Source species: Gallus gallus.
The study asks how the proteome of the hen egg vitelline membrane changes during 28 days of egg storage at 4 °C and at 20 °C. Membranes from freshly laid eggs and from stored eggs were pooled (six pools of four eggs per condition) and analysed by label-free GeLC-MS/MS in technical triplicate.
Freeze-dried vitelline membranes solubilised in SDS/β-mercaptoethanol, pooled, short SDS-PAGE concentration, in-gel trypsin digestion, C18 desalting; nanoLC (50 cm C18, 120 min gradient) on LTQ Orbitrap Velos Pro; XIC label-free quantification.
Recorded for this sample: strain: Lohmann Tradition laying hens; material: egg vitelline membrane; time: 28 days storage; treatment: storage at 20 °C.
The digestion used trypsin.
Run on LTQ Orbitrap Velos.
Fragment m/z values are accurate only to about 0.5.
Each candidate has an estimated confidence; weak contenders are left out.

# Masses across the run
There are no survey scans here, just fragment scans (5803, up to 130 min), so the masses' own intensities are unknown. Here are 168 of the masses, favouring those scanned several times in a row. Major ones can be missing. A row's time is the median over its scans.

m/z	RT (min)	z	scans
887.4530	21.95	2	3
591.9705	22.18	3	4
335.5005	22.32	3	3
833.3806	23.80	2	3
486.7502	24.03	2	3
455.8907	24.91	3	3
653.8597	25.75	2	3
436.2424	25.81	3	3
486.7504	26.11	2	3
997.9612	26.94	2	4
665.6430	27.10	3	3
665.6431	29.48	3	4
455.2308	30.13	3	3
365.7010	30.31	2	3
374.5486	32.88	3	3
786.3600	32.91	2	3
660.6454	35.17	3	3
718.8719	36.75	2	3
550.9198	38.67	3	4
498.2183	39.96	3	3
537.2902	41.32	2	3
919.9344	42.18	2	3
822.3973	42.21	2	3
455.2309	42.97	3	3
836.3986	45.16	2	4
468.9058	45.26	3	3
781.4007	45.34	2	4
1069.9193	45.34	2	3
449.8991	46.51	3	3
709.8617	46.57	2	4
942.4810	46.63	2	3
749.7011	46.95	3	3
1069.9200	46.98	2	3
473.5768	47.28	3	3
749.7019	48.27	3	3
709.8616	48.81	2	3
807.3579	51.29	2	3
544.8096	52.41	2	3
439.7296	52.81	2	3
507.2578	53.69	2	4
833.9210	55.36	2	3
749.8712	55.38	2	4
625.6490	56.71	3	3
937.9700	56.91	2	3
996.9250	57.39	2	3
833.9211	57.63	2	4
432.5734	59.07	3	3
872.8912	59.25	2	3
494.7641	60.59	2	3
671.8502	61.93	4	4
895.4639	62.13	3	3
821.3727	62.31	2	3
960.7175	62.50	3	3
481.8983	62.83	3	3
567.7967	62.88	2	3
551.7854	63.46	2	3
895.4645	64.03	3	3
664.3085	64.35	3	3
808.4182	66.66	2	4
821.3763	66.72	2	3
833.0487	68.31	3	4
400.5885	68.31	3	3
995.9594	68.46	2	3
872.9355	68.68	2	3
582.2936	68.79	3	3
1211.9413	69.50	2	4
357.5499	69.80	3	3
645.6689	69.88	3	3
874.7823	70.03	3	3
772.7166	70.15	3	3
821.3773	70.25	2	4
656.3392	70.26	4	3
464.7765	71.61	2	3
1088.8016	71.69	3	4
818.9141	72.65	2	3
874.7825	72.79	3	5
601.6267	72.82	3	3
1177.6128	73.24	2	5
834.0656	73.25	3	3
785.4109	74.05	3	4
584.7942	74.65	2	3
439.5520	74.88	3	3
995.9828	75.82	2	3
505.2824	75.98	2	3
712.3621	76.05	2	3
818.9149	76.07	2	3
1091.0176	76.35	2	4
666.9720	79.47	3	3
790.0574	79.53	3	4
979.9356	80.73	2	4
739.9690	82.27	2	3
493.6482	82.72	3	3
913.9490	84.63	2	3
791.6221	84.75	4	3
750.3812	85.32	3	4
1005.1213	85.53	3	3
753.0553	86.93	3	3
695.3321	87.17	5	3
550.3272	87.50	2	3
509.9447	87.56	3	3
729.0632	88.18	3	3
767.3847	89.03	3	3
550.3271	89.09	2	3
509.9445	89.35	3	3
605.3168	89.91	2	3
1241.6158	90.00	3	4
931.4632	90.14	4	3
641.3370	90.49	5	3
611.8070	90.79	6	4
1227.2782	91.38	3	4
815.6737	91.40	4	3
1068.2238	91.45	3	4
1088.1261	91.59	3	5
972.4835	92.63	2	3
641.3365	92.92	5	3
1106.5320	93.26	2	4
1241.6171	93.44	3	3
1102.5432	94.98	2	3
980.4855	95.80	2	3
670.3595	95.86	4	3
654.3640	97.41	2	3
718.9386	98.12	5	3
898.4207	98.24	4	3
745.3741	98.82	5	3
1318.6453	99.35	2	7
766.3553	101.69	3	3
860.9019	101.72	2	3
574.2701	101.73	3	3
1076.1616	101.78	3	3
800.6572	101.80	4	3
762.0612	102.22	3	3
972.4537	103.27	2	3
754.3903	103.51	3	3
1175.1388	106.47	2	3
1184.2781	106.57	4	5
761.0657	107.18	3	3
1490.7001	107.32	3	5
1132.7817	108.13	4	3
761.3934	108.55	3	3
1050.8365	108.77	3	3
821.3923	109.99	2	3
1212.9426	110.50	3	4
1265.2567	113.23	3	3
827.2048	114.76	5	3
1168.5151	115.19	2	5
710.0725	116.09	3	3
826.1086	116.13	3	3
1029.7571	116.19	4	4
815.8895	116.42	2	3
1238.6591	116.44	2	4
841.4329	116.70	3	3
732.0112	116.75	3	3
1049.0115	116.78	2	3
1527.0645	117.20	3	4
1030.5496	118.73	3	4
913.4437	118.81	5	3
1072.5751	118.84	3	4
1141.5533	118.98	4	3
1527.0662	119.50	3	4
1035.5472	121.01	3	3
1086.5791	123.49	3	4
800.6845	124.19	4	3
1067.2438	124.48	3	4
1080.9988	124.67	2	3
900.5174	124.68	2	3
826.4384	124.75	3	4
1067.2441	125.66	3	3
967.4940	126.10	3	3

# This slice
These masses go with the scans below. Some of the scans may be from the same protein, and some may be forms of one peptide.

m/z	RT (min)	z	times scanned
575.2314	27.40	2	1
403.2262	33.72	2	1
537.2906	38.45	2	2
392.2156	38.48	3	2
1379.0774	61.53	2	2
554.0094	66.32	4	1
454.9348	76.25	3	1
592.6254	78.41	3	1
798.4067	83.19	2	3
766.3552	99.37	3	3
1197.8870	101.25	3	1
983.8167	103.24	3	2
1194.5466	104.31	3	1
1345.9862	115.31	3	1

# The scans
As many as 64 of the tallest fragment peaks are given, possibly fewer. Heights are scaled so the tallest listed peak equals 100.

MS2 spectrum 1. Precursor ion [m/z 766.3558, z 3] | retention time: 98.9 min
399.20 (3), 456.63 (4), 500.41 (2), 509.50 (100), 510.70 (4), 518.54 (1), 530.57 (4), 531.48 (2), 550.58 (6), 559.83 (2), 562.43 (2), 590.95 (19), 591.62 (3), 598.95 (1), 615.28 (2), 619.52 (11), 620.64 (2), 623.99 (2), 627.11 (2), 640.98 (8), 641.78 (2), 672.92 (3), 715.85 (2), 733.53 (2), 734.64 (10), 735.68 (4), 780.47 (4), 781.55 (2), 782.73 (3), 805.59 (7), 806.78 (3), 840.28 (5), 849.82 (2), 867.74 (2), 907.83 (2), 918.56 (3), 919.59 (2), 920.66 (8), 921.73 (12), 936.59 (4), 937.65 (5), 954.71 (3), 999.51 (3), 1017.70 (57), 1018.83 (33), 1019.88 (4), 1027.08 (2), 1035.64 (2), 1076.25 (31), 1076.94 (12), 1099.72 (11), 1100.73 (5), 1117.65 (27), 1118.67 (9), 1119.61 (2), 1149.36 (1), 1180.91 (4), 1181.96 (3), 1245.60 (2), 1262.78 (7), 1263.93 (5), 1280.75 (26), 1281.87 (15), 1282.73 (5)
Candidate peptides: {"IATDESYSSYYPDADYPLVK": "99%"}
Source protein: Zona pellucida glycoprotein 1 (ZP1, A0A8V0Z7G6)
Fragment ions: 456.63 [y4] | 509.50 [y9++] | 590.95 [y10++] | 619.52 [y5] | 620.64 [y5 isotope] | 640.98 [b11++] | 734.64 [y6] | 735.68 [y6 isotope] | 780.47 [b7] | 781.55 [b7 isotope] | 782.73 [b14++] | 805.59 [y7] | 806.78 [y7 isotope] | 920.66 [y8] | 921.73 [b16++] | 936.59 [b9-H2O] | 954.71 [b9] | 1017.70 [y9] | 1018.83 [y9 isotope] | 1076.25 [b19++] | 1099.72 [b10-H2O] | 1100.73 [b10-H2O isotope] | 1117.65 [b10] | 1118.67 [b10 isotope] | 1262.78 [b11-H2O] | 1263.93 [b11-H2O isotope] | 1280.75 [b11] | 1281.87 [b11 isotope]

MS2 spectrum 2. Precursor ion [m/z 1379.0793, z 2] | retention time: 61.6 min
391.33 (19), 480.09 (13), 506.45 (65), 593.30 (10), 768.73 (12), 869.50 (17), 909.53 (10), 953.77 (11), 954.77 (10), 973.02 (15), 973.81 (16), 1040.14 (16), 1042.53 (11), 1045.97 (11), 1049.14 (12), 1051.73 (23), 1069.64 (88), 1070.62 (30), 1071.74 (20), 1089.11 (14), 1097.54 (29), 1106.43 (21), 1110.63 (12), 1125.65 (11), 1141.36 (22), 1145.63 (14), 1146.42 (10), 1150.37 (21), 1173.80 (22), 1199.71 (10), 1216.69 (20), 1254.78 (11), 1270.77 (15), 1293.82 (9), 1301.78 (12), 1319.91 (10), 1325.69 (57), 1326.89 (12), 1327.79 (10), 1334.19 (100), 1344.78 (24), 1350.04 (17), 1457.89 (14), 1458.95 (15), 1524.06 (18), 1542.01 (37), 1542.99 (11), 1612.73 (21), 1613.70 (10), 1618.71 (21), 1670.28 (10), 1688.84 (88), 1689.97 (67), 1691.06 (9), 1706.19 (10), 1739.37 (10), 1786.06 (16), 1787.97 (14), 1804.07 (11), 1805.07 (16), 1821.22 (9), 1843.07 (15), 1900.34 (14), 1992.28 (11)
Candidate peptides: {"LSC[Carbamidomethyl]VSPPGRDAC[Carbamidomethyl]LQAGC[Carbamidomethyl]C[Carbamidomethyl]FDDTDR": "90%"}
Source protein: Zona pellucida glycoprotein 1 (ZP1, A0A8V0Z7G6)
Fragment ions: 391.33 [y3] | 506.45 [y4] | 768.73 [y6] | 1051.73 [b10-H2O] | 1069.64 [b10] | 1070.62 [b10 isotope] | 1106.43 [y19++] | 1145.63 [y9] | 1216.69 [y10] | 1344.78 [y11] | 1457.89 [y12] | 1458.95 [y12 isotope] | 1542.01 [b14] | 1542.99 [b14 isotope] | 1688.84 [y14] | 1689.97 [y14 isotope] | 1804.07 [y15]

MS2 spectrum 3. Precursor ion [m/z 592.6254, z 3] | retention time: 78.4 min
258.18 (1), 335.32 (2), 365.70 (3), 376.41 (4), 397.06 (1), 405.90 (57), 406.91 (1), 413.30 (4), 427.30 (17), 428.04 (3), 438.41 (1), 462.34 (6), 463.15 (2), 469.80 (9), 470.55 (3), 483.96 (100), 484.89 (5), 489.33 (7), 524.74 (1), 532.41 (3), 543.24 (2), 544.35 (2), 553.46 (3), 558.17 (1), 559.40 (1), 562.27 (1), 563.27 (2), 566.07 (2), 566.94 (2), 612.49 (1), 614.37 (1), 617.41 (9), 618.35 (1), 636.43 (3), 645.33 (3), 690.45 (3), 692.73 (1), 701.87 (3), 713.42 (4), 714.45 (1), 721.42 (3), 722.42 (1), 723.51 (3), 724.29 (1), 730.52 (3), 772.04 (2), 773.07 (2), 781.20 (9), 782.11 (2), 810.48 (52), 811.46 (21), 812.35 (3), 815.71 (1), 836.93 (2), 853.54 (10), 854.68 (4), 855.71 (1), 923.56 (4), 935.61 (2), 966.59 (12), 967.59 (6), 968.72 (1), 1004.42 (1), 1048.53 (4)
Candidate peptides: {"IRPC[Carbamidomethyl]YYLPC[Carbamidomethyl]FATSK": "99%"}
Source protein: Metalloproteinase inhibitor 3 (TIMP3, P26652)
Fragment ions: 405.90 [y7++] | 427.30 [b6++] | 462.34 [y8++] | 483.96 [b7++] | 532.41 [b8++] | 553.46 [y5] | 690.45 [b5] | 713.42 [y6] | 714.45 [y6 isotope] | 721.42 [b11++] | 810.48 [y7] | 811.46 [y7 isotope] | 853.54 [b6] | 854.68 [b6 isotope] | 923.56 [y8] | 966.59 [b7] | 967.59 [b7 isotope]

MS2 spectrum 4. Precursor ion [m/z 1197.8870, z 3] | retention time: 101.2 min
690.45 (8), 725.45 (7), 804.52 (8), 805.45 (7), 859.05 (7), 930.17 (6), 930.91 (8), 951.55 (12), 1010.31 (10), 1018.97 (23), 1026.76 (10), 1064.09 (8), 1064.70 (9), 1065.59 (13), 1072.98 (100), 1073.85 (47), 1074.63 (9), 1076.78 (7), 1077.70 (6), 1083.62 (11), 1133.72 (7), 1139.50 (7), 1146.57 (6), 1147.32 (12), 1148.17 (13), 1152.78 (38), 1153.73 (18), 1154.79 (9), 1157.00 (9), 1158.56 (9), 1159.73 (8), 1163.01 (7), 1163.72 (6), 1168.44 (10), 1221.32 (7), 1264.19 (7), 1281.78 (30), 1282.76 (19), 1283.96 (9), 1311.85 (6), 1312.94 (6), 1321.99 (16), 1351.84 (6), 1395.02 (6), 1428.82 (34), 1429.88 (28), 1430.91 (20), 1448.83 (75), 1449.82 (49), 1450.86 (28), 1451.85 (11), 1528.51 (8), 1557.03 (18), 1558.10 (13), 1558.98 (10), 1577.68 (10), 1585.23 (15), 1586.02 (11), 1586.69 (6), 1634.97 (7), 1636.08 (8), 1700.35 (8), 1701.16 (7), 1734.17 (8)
Candidate peptides: {"HGLDNYRGYSLGN[Deamidated]WVC[Carbamidomethyl]AAKFESNFNTQATNR": "90%"}
Source protein: Lysozyme C (LYZ, P00698)
Fragment ions: 690.45 [y6] | 804.52 [y7] | 930.17 [y16++] | 951.55 [y8] | 1065.59 [y9] | 1072.98 [y18++] | 1076.78 [b9] | 1147.32 [b20-H2O++] | 1152.78 [y10] | 1153.73 [y10 isotope] | 1158.56 [y20++] | 1163.72 [b10] | 1264.19 [b22++] | 1281.78 [y11] | 1282.76 [y11 isotope] | 1395.02 [b24++] | 1428.82 [y12] | 1429.88 [y12 isotope] | 1448.83 [b13] | 1449.82 [b13 isotope] | 1528.51 [y26++] | 1557.03 [y13] | 1558.10 [y13 isotope] | 1585.23 [y27++] | 1634.97 [b14] | 1636.08 [b14 isotope] | 1734.17 [b15]

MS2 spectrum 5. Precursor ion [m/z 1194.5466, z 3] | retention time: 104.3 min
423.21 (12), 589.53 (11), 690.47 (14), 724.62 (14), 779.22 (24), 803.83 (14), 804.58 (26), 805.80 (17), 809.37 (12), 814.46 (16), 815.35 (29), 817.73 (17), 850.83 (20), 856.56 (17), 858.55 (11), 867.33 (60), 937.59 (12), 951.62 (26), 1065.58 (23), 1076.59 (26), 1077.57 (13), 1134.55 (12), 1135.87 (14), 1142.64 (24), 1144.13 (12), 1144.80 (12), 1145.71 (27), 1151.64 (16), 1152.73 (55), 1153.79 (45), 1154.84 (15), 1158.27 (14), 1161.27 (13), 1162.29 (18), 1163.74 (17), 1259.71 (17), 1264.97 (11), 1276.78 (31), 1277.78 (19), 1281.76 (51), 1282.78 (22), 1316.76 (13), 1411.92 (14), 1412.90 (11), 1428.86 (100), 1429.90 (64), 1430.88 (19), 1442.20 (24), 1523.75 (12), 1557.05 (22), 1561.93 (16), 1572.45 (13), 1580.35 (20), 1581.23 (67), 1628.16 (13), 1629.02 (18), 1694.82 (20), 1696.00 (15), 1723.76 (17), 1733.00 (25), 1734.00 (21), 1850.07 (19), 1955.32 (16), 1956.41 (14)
Relative to scan 4, the neutral mass is about 10.02 Da lighter. The peaks in common include scan 4's y6, y7, y8, y9, y10, y11, y12 and y13. Moved by the same mass, divided by the ion's charge: that scan's y27++ to 1580.35.
Candidate peptides: {"HGLDNYRGYSLGNWVC[Trioxidation]AAKFESNFNTQATNR": "85%"}
Source protein: Lysozyme C (LYZ, P00698)
Fragment ions: 423.21 [b4] | 589.53 [y5] | 690.47 [y6] | 724.62 [b13++] | 779.22 [y13++] | 804.58 [y7] | 814.46 [y14++] | 817.73 [b14++] | 856.56 [b7] | 867.33 [b15++] | 951.62 [y8] | 1065.58 [y9] | 1076.59 [b9] | 1144.80 [y20-H2O++] | 1145.71 [b10-H2O] | 1152.73 [y10] | 1163.74 [b10] | 1276.78 [b11] | 1277.78 [b11 isotope] | 1281.76 [y11] | 1282.78 [y11 isotope] | 1428.86 [y12] | 1429.90 [y12 isotope] | 1557.05 [y13] | 1580.35 [y27++] | 1629.02 [y28-H2O++] | 1733.00 [b15] | 1734.00 [b15 isotope] | 1850.07 [y16]

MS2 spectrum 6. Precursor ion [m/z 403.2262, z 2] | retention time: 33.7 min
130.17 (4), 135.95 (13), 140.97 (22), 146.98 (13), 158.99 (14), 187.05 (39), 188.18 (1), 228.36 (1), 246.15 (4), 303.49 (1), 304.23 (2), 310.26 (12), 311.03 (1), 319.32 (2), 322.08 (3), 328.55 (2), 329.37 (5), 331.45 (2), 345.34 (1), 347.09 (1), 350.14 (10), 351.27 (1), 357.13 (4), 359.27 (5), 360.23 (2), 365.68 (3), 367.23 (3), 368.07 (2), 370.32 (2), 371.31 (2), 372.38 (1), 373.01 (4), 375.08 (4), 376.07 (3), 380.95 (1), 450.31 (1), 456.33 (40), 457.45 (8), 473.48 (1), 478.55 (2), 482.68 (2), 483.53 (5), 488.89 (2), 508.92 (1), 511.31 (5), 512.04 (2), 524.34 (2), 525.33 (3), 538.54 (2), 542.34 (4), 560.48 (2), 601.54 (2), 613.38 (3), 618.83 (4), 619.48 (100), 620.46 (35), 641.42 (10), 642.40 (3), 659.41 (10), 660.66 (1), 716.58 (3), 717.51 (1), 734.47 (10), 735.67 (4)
Relative to scan 1, this peptide measures about 1491.61 Da lighter. The peaks in common include scan 1's y4, y5 and y6.
Candidate peptides: {"ADYPLVK": "99%"}
Source protein: Zona pellucida glycoprotein 1 (ZP1, A0A8V0Z7G6)
Fragment ions: 130.17 [y1-NH3] | 135.95 [Imm-Y] | 146.98 [y1] | 158.99 [a2] | 187.05 [b2] | 246.15 [y2] | 310.26 [y5++] | 322.08 [a3] | 350.14 [b3] | 351.27 [b3 isotope] | 359.27 [y3] | 360.23 [y3 isotope] | 456.33 [y4] | 457.45 [y4 isotope] | 542.34 [b5-H2O] | 619.48 [y5] | 620.46 [y5 isotope] | 641.42 [b6-H2O] | 642.40 [b6-H2O isotope] | 659.41 [b6] | 734.47 [y6] | 735.67 [y6 isotope]

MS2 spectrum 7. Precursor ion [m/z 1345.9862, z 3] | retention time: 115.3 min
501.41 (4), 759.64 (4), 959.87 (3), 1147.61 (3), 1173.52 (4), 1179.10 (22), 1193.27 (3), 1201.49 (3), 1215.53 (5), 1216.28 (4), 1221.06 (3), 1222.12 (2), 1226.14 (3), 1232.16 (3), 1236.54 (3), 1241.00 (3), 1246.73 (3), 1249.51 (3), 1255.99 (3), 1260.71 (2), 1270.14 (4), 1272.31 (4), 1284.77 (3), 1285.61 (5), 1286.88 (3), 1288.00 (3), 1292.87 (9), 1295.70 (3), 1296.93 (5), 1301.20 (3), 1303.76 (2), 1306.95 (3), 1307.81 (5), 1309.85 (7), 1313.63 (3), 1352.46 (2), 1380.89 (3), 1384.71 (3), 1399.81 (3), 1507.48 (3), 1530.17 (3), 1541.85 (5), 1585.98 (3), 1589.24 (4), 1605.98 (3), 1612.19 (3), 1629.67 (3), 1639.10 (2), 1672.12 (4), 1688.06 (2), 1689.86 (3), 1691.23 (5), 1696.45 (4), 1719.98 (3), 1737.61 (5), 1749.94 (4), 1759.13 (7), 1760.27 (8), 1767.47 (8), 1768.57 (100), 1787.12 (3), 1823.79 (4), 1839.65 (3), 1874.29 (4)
Candidate peptides: {"LASTQPGCQPTQTTDAFVLFHFPVTQCGTTVQVIEDR": "80%"}
Source protein: Zona pellucida glycoprotein 1 (ZP1, A0A8V0Z7G6), if the peptide is right
Fragment ions: 501.41 [b5] | 1179.10 [y32+++] | 1295.70 [b13-H2O] | 1313.63 [b13] | 1691.23 [y30++] | 1768.57 [y32++]

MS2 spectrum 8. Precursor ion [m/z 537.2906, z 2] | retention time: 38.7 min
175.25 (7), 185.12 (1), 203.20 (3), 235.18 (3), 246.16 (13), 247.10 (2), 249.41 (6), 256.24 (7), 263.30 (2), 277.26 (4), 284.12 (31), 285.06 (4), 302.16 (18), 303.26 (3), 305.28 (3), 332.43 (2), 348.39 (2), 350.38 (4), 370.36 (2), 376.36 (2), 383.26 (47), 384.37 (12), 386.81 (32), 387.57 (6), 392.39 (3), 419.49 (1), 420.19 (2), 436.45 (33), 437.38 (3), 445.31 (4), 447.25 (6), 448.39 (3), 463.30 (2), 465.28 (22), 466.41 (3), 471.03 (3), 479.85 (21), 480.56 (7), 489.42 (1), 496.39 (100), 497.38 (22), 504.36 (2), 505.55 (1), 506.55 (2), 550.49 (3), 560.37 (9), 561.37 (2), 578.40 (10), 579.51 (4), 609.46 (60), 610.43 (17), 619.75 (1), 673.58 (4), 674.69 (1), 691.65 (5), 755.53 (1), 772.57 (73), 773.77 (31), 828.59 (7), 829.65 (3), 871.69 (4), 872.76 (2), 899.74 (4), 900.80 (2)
Candidate peptides: {"DSVYILHAR": "99%"}
Source protein: Zona pellucida glycoprotein 1 (ZP1, A0A8V0Z7G6)
Fragment ions: 185.12 [b2-H2O] | 203.20 [b2] | 246.16 [y2] | 284.12 [b3-H2O] | 302.16 [b3] | 305.28 [y5++] | 383.26 [y3] | 384.37 [y3 isotope] | 386.81 [y6++] | 436.45 [y7++] | 447.25 [b4-H2O] | 448.39 [b4-H2O isotope] | 465.28 [b4] | 466.41 [b4 isotope] | 479.85 [y8++] | 496.39 [y4] | 497.38 [y4 isotope] | 560.37 [b5-H2O] | 561.37 [b5-H2O isotope] | 578.40 [b5] | 579.51 [b5 isotope] | 609.46 [y5] | 610.43 [y5 isotope] | 673.58 [b6-H2O] | 674.69 [b6-H2O isotope] | 772.57 [y6] | 828.59 [b7] | 829.65 [b7 isotope] | 871.69 [y7] | 872.76 [y7 isotope]

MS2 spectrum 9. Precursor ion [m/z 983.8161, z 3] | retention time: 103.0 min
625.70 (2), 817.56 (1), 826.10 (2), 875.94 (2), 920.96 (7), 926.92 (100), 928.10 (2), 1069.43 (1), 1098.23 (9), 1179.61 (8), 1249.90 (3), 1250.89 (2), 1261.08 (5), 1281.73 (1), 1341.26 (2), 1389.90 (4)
Candidate peptides: {"ATPC[Carbamidomethyl]YYGNTATVQC[Carbamidomethyl]LPEGHFVLVVPR": "60%"}
Source protein: Zona pellucida glycoprotein 1 (ZP1, A0A8V0Z7G6), if the peptide is right
Fragment ions: 625.70 [y11++] | 926.92 [y24+++] | 1249.90 [y11] | 1250.89 [y11 isotope] | 1261.08 [y22++]

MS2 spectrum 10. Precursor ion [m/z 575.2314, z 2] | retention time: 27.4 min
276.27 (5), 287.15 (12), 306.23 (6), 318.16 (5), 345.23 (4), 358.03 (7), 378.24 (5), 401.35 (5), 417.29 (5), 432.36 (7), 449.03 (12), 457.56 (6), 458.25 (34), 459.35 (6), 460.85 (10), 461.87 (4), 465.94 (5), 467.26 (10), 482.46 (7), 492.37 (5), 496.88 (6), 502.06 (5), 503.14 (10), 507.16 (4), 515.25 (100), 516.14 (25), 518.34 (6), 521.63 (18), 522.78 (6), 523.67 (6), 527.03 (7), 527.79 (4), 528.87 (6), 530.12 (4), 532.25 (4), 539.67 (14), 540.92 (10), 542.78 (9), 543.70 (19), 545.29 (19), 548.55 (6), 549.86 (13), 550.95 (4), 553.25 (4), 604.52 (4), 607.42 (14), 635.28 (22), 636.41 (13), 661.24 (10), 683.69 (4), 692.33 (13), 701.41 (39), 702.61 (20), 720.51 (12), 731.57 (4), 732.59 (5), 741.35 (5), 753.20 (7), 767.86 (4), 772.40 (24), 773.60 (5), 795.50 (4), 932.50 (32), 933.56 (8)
Candidate peptides: {"GC[Carbamidomethyl]C[Carbamidomethyl]AWGGPER": "99%"}
Source protein: Extracellular matrix protein 1 (A0A8V1ADW6)
Fragment ions: 287.15 [y2-NH3] | 401.35 [y3] | 449.03 [b4] | 458.25 [y4] | 459.35 [y4 isotope] | 515.25 [y5] | 516.14 [y5 isotope] | 635.28 [b5] | 692.33 [b6] | 701.41 [y6] | 772.40 [y7] | 773.60 [y7 isotope] | 932.50 [y8] | 933.56 [y8 isotope]

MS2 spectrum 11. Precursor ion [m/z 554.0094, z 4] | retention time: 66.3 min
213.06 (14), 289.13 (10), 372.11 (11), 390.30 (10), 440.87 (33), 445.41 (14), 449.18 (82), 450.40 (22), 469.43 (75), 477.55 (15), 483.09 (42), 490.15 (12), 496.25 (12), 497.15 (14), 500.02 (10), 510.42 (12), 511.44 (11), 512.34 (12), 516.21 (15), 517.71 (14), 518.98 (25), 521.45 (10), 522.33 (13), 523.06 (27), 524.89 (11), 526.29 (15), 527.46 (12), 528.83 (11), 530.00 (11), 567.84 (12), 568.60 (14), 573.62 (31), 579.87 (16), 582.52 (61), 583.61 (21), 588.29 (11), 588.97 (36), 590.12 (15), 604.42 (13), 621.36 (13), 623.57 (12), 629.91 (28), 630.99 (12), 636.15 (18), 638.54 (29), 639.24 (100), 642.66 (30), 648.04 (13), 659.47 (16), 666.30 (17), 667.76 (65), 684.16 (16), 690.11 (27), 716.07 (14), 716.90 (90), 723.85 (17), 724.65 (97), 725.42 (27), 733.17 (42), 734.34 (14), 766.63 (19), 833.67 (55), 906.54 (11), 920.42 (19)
Candidate peptides: {"HGLDNYRGYSLGNW[Dioxidation]VC[Carbamidomethyl]AAK": "85%"}
Source protein: Lysozyme C (LYZ, P00698)
Fragment ions: 289.13 [y3] | 440.87 [y7++] | 449.18 [y4] | 469.43 [y8++] | 582.52 [b10++] | 588.97 [b15+++] | 639.24 [b11++] | 642.66 [b16+++] | 667.76 [b12++] | 724.65 [b13++] | 833.67 [b14++] | 920.42 [y8-NH3]

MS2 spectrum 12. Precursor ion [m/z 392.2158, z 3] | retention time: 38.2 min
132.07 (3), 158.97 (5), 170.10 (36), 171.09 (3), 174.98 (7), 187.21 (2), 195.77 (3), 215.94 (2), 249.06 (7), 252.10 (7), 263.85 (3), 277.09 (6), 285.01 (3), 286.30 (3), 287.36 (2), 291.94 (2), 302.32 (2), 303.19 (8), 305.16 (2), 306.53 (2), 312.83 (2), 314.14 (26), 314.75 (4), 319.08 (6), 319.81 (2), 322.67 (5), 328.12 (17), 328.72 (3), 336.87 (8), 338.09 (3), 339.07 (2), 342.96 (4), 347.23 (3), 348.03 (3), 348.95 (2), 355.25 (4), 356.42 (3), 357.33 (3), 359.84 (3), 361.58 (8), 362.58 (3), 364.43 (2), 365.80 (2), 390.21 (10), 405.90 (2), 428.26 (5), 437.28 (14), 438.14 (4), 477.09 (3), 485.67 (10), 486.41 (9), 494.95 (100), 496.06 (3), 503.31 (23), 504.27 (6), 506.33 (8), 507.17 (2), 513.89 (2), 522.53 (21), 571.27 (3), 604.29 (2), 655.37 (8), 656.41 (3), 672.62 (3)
Candidate peptides: {"WDRLTLSQR": "99%"}
Source protein: Metalloproteinase inhibitor 3 (TIMP3, P26652)
Fragment ions: 303.19 [y2] | 328.12 [b5-NH3++ or b5-H2O++] | 390.21 [y3] | 494.95 [y8++] | 503.31 [y4] | 504.27 [y4 isotope] | 571.27 [b4] | 604.29 [y5]

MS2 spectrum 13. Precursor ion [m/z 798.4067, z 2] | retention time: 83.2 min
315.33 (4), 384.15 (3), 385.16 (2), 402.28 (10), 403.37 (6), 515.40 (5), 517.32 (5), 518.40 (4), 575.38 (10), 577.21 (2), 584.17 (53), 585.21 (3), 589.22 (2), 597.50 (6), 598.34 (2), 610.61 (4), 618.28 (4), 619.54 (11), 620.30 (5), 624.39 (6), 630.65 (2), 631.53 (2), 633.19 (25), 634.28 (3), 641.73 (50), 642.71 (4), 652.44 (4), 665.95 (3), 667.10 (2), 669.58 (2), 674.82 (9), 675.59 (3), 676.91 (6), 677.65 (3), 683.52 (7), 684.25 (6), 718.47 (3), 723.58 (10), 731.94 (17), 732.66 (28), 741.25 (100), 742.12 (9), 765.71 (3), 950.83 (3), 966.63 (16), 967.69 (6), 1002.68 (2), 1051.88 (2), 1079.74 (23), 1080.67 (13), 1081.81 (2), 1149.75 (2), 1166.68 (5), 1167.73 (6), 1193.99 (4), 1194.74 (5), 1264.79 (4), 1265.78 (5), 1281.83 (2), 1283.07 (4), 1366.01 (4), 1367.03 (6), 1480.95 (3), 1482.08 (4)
Candidate peptides: {"GWAPPDKTIINATDP": "99%"}
Source protein: Metalloproteinase inhibitor 3 (TIMP3, P26652)
Fragment ions: 315.33 [b3] | 517.32 [y5] | 584.17 [y11-H2O++] | 624.39 [b6] | 641.73 [y12++] | 731.94 [b14-H2O++] | 741.25 [b14++] | 966.63 [b9] | 967.69 [b9 isotope] | 1079.74 [b10] | 1080.67 [b10 isotope] | 1166.68 [y11-H2O] | 1167.73 [y11-NH3] | 1366.01 [b13] | 1480.95 [b14] | 1482.08 [b14 isotope]

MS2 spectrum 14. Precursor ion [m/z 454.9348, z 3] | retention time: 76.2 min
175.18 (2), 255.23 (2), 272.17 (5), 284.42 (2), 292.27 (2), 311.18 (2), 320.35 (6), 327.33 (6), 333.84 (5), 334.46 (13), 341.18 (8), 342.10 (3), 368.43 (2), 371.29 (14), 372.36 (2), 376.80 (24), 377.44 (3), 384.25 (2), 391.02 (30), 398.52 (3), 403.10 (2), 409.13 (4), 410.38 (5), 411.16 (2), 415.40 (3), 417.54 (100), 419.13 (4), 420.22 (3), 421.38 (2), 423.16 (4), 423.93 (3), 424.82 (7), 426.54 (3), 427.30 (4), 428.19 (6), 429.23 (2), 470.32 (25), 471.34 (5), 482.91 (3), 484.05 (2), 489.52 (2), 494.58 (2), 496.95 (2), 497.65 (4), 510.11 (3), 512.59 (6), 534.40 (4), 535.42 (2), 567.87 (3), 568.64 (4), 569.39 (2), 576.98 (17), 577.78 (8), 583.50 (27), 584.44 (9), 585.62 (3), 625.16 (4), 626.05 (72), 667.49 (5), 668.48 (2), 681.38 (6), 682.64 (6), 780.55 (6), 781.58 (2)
Candidate peptides: {"LPEGHFVLVVPR": "99%"}
Source protein: Zona pellucida glycoprotein 1 (ZP1, A0A8V0Z7G6)
Fragment ions: 175.18 [y1] | 255.23 [y2-NH3] | 272.17 [y2] | 341.18 [b6++] | 371.29 [y3] | 372.36 [y3 isotope] | 391.02 [b7++] | 415.40 [y7++] | 417.54 [y11+++] | 470.32 [y4] | 471.34 [y4 isotope] | 534.40 [b5] | 576.98 [y10++] | 583.50 [y5] | 584.44 [y5 isotope] | 681.38 [b6] | 780.55 [b7] | 781.58 [b7 isotope]

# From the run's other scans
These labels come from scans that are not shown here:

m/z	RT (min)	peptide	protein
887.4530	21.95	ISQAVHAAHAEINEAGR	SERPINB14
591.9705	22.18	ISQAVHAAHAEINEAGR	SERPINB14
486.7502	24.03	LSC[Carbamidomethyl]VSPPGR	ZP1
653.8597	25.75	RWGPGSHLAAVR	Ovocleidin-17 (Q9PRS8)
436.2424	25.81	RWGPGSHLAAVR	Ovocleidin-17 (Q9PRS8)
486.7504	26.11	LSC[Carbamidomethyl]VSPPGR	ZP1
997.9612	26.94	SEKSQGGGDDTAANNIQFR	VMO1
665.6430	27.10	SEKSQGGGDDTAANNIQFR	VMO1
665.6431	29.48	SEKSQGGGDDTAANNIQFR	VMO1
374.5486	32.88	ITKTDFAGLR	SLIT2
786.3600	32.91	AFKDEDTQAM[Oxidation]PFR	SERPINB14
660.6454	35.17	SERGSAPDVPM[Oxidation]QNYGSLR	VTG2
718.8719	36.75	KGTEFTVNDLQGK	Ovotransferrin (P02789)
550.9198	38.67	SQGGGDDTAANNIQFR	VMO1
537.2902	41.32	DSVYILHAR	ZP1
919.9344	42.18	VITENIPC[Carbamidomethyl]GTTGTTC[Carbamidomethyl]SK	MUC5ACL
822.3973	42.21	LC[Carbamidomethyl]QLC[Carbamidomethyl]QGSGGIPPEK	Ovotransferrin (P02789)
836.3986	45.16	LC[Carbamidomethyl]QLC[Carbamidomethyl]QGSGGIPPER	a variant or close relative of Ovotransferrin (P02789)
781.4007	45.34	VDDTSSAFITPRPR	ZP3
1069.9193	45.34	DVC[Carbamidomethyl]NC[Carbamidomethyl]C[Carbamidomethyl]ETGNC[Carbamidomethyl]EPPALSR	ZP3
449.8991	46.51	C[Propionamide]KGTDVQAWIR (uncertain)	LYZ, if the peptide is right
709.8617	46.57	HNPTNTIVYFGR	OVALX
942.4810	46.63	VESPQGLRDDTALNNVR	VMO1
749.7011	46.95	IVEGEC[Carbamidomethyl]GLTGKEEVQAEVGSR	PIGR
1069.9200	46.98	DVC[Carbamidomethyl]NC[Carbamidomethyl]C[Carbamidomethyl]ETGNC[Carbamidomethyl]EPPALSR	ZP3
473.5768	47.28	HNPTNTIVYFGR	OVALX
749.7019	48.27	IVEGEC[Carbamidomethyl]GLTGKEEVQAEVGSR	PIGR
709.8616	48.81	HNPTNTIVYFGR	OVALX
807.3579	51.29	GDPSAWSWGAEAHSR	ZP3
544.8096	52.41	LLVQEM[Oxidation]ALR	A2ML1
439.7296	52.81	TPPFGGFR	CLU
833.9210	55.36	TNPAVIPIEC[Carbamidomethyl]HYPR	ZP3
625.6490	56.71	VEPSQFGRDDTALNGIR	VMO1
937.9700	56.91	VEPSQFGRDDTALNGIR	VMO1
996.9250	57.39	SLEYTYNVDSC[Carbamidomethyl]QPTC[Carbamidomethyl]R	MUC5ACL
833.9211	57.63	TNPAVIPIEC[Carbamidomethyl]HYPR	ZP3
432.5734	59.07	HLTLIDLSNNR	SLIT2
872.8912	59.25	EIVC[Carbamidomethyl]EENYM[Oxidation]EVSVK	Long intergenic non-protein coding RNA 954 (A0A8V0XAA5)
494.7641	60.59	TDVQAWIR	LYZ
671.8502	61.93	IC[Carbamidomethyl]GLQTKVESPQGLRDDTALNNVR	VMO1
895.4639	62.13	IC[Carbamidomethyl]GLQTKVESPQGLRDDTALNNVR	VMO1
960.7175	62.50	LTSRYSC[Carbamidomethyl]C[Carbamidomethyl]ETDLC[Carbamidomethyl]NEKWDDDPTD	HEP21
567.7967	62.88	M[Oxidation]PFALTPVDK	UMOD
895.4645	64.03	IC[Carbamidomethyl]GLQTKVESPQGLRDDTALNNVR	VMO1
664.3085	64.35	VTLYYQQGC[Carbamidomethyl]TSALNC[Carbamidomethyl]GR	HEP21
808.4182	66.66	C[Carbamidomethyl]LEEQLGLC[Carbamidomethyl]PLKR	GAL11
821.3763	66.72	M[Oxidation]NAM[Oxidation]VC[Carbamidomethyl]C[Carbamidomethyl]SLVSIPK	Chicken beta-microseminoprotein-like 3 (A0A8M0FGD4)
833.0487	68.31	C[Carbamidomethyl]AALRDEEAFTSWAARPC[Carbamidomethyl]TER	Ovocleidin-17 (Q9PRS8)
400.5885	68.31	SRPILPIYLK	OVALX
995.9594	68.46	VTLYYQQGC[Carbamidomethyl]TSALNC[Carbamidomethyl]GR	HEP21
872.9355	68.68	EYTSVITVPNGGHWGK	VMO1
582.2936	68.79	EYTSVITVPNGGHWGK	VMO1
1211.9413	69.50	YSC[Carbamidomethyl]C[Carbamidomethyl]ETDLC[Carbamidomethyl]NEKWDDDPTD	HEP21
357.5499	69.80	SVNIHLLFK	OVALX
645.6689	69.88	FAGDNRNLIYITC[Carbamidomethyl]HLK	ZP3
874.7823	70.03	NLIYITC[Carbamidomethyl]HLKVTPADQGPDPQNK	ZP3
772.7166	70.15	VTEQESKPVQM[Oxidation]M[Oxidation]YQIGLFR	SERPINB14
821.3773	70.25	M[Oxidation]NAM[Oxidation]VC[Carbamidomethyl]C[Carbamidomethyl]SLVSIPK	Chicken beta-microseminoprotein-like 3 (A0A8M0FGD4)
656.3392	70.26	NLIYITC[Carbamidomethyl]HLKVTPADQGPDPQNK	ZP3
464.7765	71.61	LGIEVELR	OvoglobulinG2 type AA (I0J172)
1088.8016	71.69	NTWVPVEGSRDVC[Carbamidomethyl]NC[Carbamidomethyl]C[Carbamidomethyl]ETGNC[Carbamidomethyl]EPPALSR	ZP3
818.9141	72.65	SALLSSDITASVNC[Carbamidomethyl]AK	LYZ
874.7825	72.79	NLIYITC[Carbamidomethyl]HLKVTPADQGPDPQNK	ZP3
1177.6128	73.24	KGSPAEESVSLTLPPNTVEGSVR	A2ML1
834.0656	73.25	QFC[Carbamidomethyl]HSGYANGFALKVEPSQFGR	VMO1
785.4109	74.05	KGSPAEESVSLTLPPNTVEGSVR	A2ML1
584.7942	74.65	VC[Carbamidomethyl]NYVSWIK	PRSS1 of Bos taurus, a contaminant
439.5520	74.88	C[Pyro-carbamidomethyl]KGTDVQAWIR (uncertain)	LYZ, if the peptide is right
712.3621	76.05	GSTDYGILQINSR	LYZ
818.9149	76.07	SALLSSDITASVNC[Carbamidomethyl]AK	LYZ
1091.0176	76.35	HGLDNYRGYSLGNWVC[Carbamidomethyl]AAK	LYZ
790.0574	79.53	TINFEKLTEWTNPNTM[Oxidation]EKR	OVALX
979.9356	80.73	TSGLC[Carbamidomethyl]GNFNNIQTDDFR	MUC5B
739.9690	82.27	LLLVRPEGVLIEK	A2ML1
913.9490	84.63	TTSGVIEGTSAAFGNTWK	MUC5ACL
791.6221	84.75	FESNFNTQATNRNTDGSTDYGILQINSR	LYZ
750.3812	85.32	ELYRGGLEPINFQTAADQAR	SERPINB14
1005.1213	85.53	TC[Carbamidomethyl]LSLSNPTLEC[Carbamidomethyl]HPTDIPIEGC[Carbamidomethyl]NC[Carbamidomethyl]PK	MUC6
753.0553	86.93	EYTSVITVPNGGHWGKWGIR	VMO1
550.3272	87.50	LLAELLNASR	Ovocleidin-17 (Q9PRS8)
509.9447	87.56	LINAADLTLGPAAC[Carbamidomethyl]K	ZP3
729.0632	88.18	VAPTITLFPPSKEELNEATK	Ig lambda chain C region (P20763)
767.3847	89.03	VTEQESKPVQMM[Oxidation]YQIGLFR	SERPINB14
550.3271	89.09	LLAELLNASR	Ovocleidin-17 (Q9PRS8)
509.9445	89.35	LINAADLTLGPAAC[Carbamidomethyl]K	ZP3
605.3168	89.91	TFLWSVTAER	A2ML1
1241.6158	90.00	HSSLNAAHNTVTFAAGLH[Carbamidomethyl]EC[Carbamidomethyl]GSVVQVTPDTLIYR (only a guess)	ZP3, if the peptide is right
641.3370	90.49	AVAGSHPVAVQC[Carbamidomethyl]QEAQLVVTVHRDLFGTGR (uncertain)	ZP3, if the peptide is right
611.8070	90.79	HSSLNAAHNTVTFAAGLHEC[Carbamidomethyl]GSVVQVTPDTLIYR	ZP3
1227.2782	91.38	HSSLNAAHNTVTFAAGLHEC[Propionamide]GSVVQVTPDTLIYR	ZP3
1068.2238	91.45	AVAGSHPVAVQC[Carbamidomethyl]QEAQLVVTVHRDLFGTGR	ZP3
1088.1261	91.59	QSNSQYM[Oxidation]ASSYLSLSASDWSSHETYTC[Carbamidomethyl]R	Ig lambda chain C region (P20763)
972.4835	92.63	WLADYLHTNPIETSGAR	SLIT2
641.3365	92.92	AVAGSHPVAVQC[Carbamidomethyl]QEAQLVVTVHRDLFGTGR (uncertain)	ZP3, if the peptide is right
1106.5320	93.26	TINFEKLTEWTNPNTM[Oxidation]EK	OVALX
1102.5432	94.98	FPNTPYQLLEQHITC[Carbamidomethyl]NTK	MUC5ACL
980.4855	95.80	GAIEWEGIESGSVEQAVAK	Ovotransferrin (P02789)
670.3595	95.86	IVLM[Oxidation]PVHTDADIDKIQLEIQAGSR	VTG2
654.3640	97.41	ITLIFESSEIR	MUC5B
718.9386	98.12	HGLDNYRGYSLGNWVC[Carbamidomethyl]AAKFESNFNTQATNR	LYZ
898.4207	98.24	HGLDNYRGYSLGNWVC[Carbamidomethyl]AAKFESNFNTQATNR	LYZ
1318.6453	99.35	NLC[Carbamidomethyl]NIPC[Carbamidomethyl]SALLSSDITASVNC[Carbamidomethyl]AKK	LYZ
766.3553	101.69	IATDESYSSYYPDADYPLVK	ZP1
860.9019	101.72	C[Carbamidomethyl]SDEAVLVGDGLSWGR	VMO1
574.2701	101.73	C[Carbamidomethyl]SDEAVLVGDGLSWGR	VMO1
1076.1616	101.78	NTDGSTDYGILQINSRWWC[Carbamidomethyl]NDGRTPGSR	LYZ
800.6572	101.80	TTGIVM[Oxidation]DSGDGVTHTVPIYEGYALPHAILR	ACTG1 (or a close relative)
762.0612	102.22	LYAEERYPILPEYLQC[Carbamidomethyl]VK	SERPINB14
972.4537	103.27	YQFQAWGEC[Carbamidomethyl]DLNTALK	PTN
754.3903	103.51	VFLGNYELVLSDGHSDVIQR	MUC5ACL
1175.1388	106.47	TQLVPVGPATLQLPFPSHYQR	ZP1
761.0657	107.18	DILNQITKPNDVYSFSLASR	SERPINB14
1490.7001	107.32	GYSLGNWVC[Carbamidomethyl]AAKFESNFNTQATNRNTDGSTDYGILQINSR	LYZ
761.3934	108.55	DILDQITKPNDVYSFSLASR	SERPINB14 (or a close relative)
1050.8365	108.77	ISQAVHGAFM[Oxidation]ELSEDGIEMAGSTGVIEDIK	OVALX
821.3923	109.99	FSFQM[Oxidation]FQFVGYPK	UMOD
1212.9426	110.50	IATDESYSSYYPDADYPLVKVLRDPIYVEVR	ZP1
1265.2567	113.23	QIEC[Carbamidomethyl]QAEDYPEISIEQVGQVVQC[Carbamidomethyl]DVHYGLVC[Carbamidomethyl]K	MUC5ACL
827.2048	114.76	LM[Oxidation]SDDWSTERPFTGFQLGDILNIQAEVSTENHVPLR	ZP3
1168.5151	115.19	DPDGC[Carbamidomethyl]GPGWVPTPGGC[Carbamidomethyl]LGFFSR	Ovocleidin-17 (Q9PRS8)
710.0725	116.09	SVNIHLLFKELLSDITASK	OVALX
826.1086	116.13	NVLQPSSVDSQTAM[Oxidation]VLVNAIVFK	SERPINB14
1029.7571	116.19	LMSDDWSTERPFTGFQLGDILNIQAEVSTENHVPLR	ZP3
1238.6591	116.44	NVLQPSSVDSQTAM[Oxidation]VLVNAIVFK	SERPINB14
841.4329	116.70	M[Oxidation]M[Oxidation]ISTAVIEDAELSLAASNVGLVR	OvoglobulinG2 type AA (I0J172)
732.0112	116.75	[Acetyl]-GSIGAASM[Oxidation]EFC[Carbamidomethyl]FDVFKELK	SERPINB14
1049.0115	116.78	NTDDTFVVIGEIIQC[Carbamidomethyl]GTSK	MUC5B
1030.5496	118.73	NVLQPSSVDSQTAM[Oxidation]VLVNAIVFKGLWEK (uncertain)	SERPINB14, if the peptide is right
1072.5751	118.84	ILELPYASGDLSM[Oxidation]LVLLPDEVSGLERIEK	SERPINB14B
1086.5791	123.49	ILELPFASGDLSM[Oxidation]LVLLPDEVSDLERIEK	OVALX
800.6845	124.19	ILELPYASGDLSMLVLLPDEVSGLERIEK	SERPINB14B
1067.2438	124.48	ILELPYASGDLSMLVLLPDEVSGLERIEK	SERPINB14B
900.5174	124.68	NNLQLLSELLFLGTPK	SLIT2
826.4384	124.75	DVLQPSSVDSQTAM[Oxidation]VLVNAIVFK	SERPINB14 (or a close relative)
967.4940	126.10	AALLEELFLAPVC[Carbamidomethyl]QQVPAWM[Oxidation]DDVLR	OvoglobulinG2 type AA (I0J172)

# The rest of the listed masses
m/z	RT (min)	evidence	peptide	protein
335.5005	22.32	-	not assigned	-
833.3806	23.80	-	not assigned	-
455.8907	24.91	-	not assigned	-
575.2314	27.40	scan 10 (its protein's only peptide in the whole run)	GC[Carbamidomethyl]C[Carbamidomethyl]AWGGPER	Extracellular matrix protein 1 (A0A8V1ADW6) (rests on one peptide)
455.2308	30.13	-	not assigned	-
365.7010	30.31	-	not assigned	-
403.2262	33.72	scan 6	ADYPLVK	ZP1
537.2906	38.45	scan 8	DSVYILHAR	ZP1
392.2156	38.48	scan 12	WDRLTLSQR	TIMP3
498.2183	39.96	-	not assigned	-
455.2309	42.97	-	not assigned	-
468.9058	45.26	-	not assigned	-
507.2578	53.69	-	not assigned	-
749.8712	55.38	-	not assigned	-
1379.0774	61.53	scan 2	LSC[Carbamidomethyl]VSPPGRDAC[Carbamidomethyl]LQAGC[Carbamidomethyl]C[Carbamidomethyl]FDDTDR	ZP1
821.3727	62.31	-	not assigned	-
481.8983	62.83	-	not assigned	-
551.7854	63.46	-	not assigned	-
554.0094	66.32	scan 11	HGLDNYRGYSLGNW[Dioxidation]VC[Carbamidomethyl]AAK	LYZ
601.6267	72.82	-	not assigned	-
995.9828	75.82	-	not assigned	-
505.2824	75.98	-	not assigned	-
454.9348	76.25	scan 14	LPEGHFVLVVPR	ZP1
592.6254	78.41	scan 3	IRPC[Carbamidomethyl]YYLPC[Carbamidomethyl]FATSK	TIMP3
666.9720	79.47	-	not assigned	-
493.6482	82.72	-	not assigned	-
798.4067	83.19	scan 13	GWAPPDKTIINATDP	TIMP3
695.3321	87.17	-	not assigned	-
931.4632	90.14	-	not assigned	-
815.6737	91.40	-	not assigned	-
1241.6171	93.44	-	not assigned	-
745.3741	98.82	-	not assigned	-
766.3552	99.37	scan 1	IATDESYSSYYPDADYPLVK	ZP1
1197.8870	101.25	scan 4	HGLDNYRGYSLGN[Deamidated]WVC[Carbamidomethyl]AAKFESNFNTQATNR	LYZ
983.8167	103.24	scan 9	ATPC[Carbamidomethyl]YYGNTATVQC[Carbamidomethyl]LPEGHFVLVVPR (uncertain)	ZP1, if the peptide is right
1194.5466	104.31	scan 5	HGLDNYRGYSLGNWVC[Trioxidation]AAKFESNFNTQATNR	LYZ
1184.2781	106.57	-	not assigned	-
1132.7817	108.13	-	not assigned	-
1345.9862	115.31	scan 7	LASTQPGCQPTQTTDAFVLFHFPVTQCGTTVQVIEDR (uncertain)	ZP1, if the peptide is right
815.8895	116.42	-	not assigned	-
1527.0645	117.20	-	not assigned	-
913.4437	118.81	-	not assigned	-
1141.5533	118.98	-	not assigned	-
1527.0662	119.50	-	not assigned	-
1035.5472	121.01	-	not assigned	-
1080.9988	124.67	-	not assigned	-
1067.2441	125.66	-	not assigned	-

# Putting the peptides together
- Scans 1, 2, 6, 8 and 14: 5 peptides of Zona pellucida glycoprotein 1 (ZP1, A0A8V0Z7G6). These scans cover residues 655-678, 693-704, 778-786 and 822-841 of its 1100 residues. Scans 7 and 9 may belong here too.
- Scans 3, 12 and 13: 3 peptides of Metalloproteinase inhibitor 3 (TIMP3, P26652). These scans cover residues 125-133, 148-161 and 198-212 of its 212 residues.
- Scans 4, 5 and 11: 2 peptides of Lysozyme C (LYZ, P00698). These scans cover residues 33-63 of its 147 residues.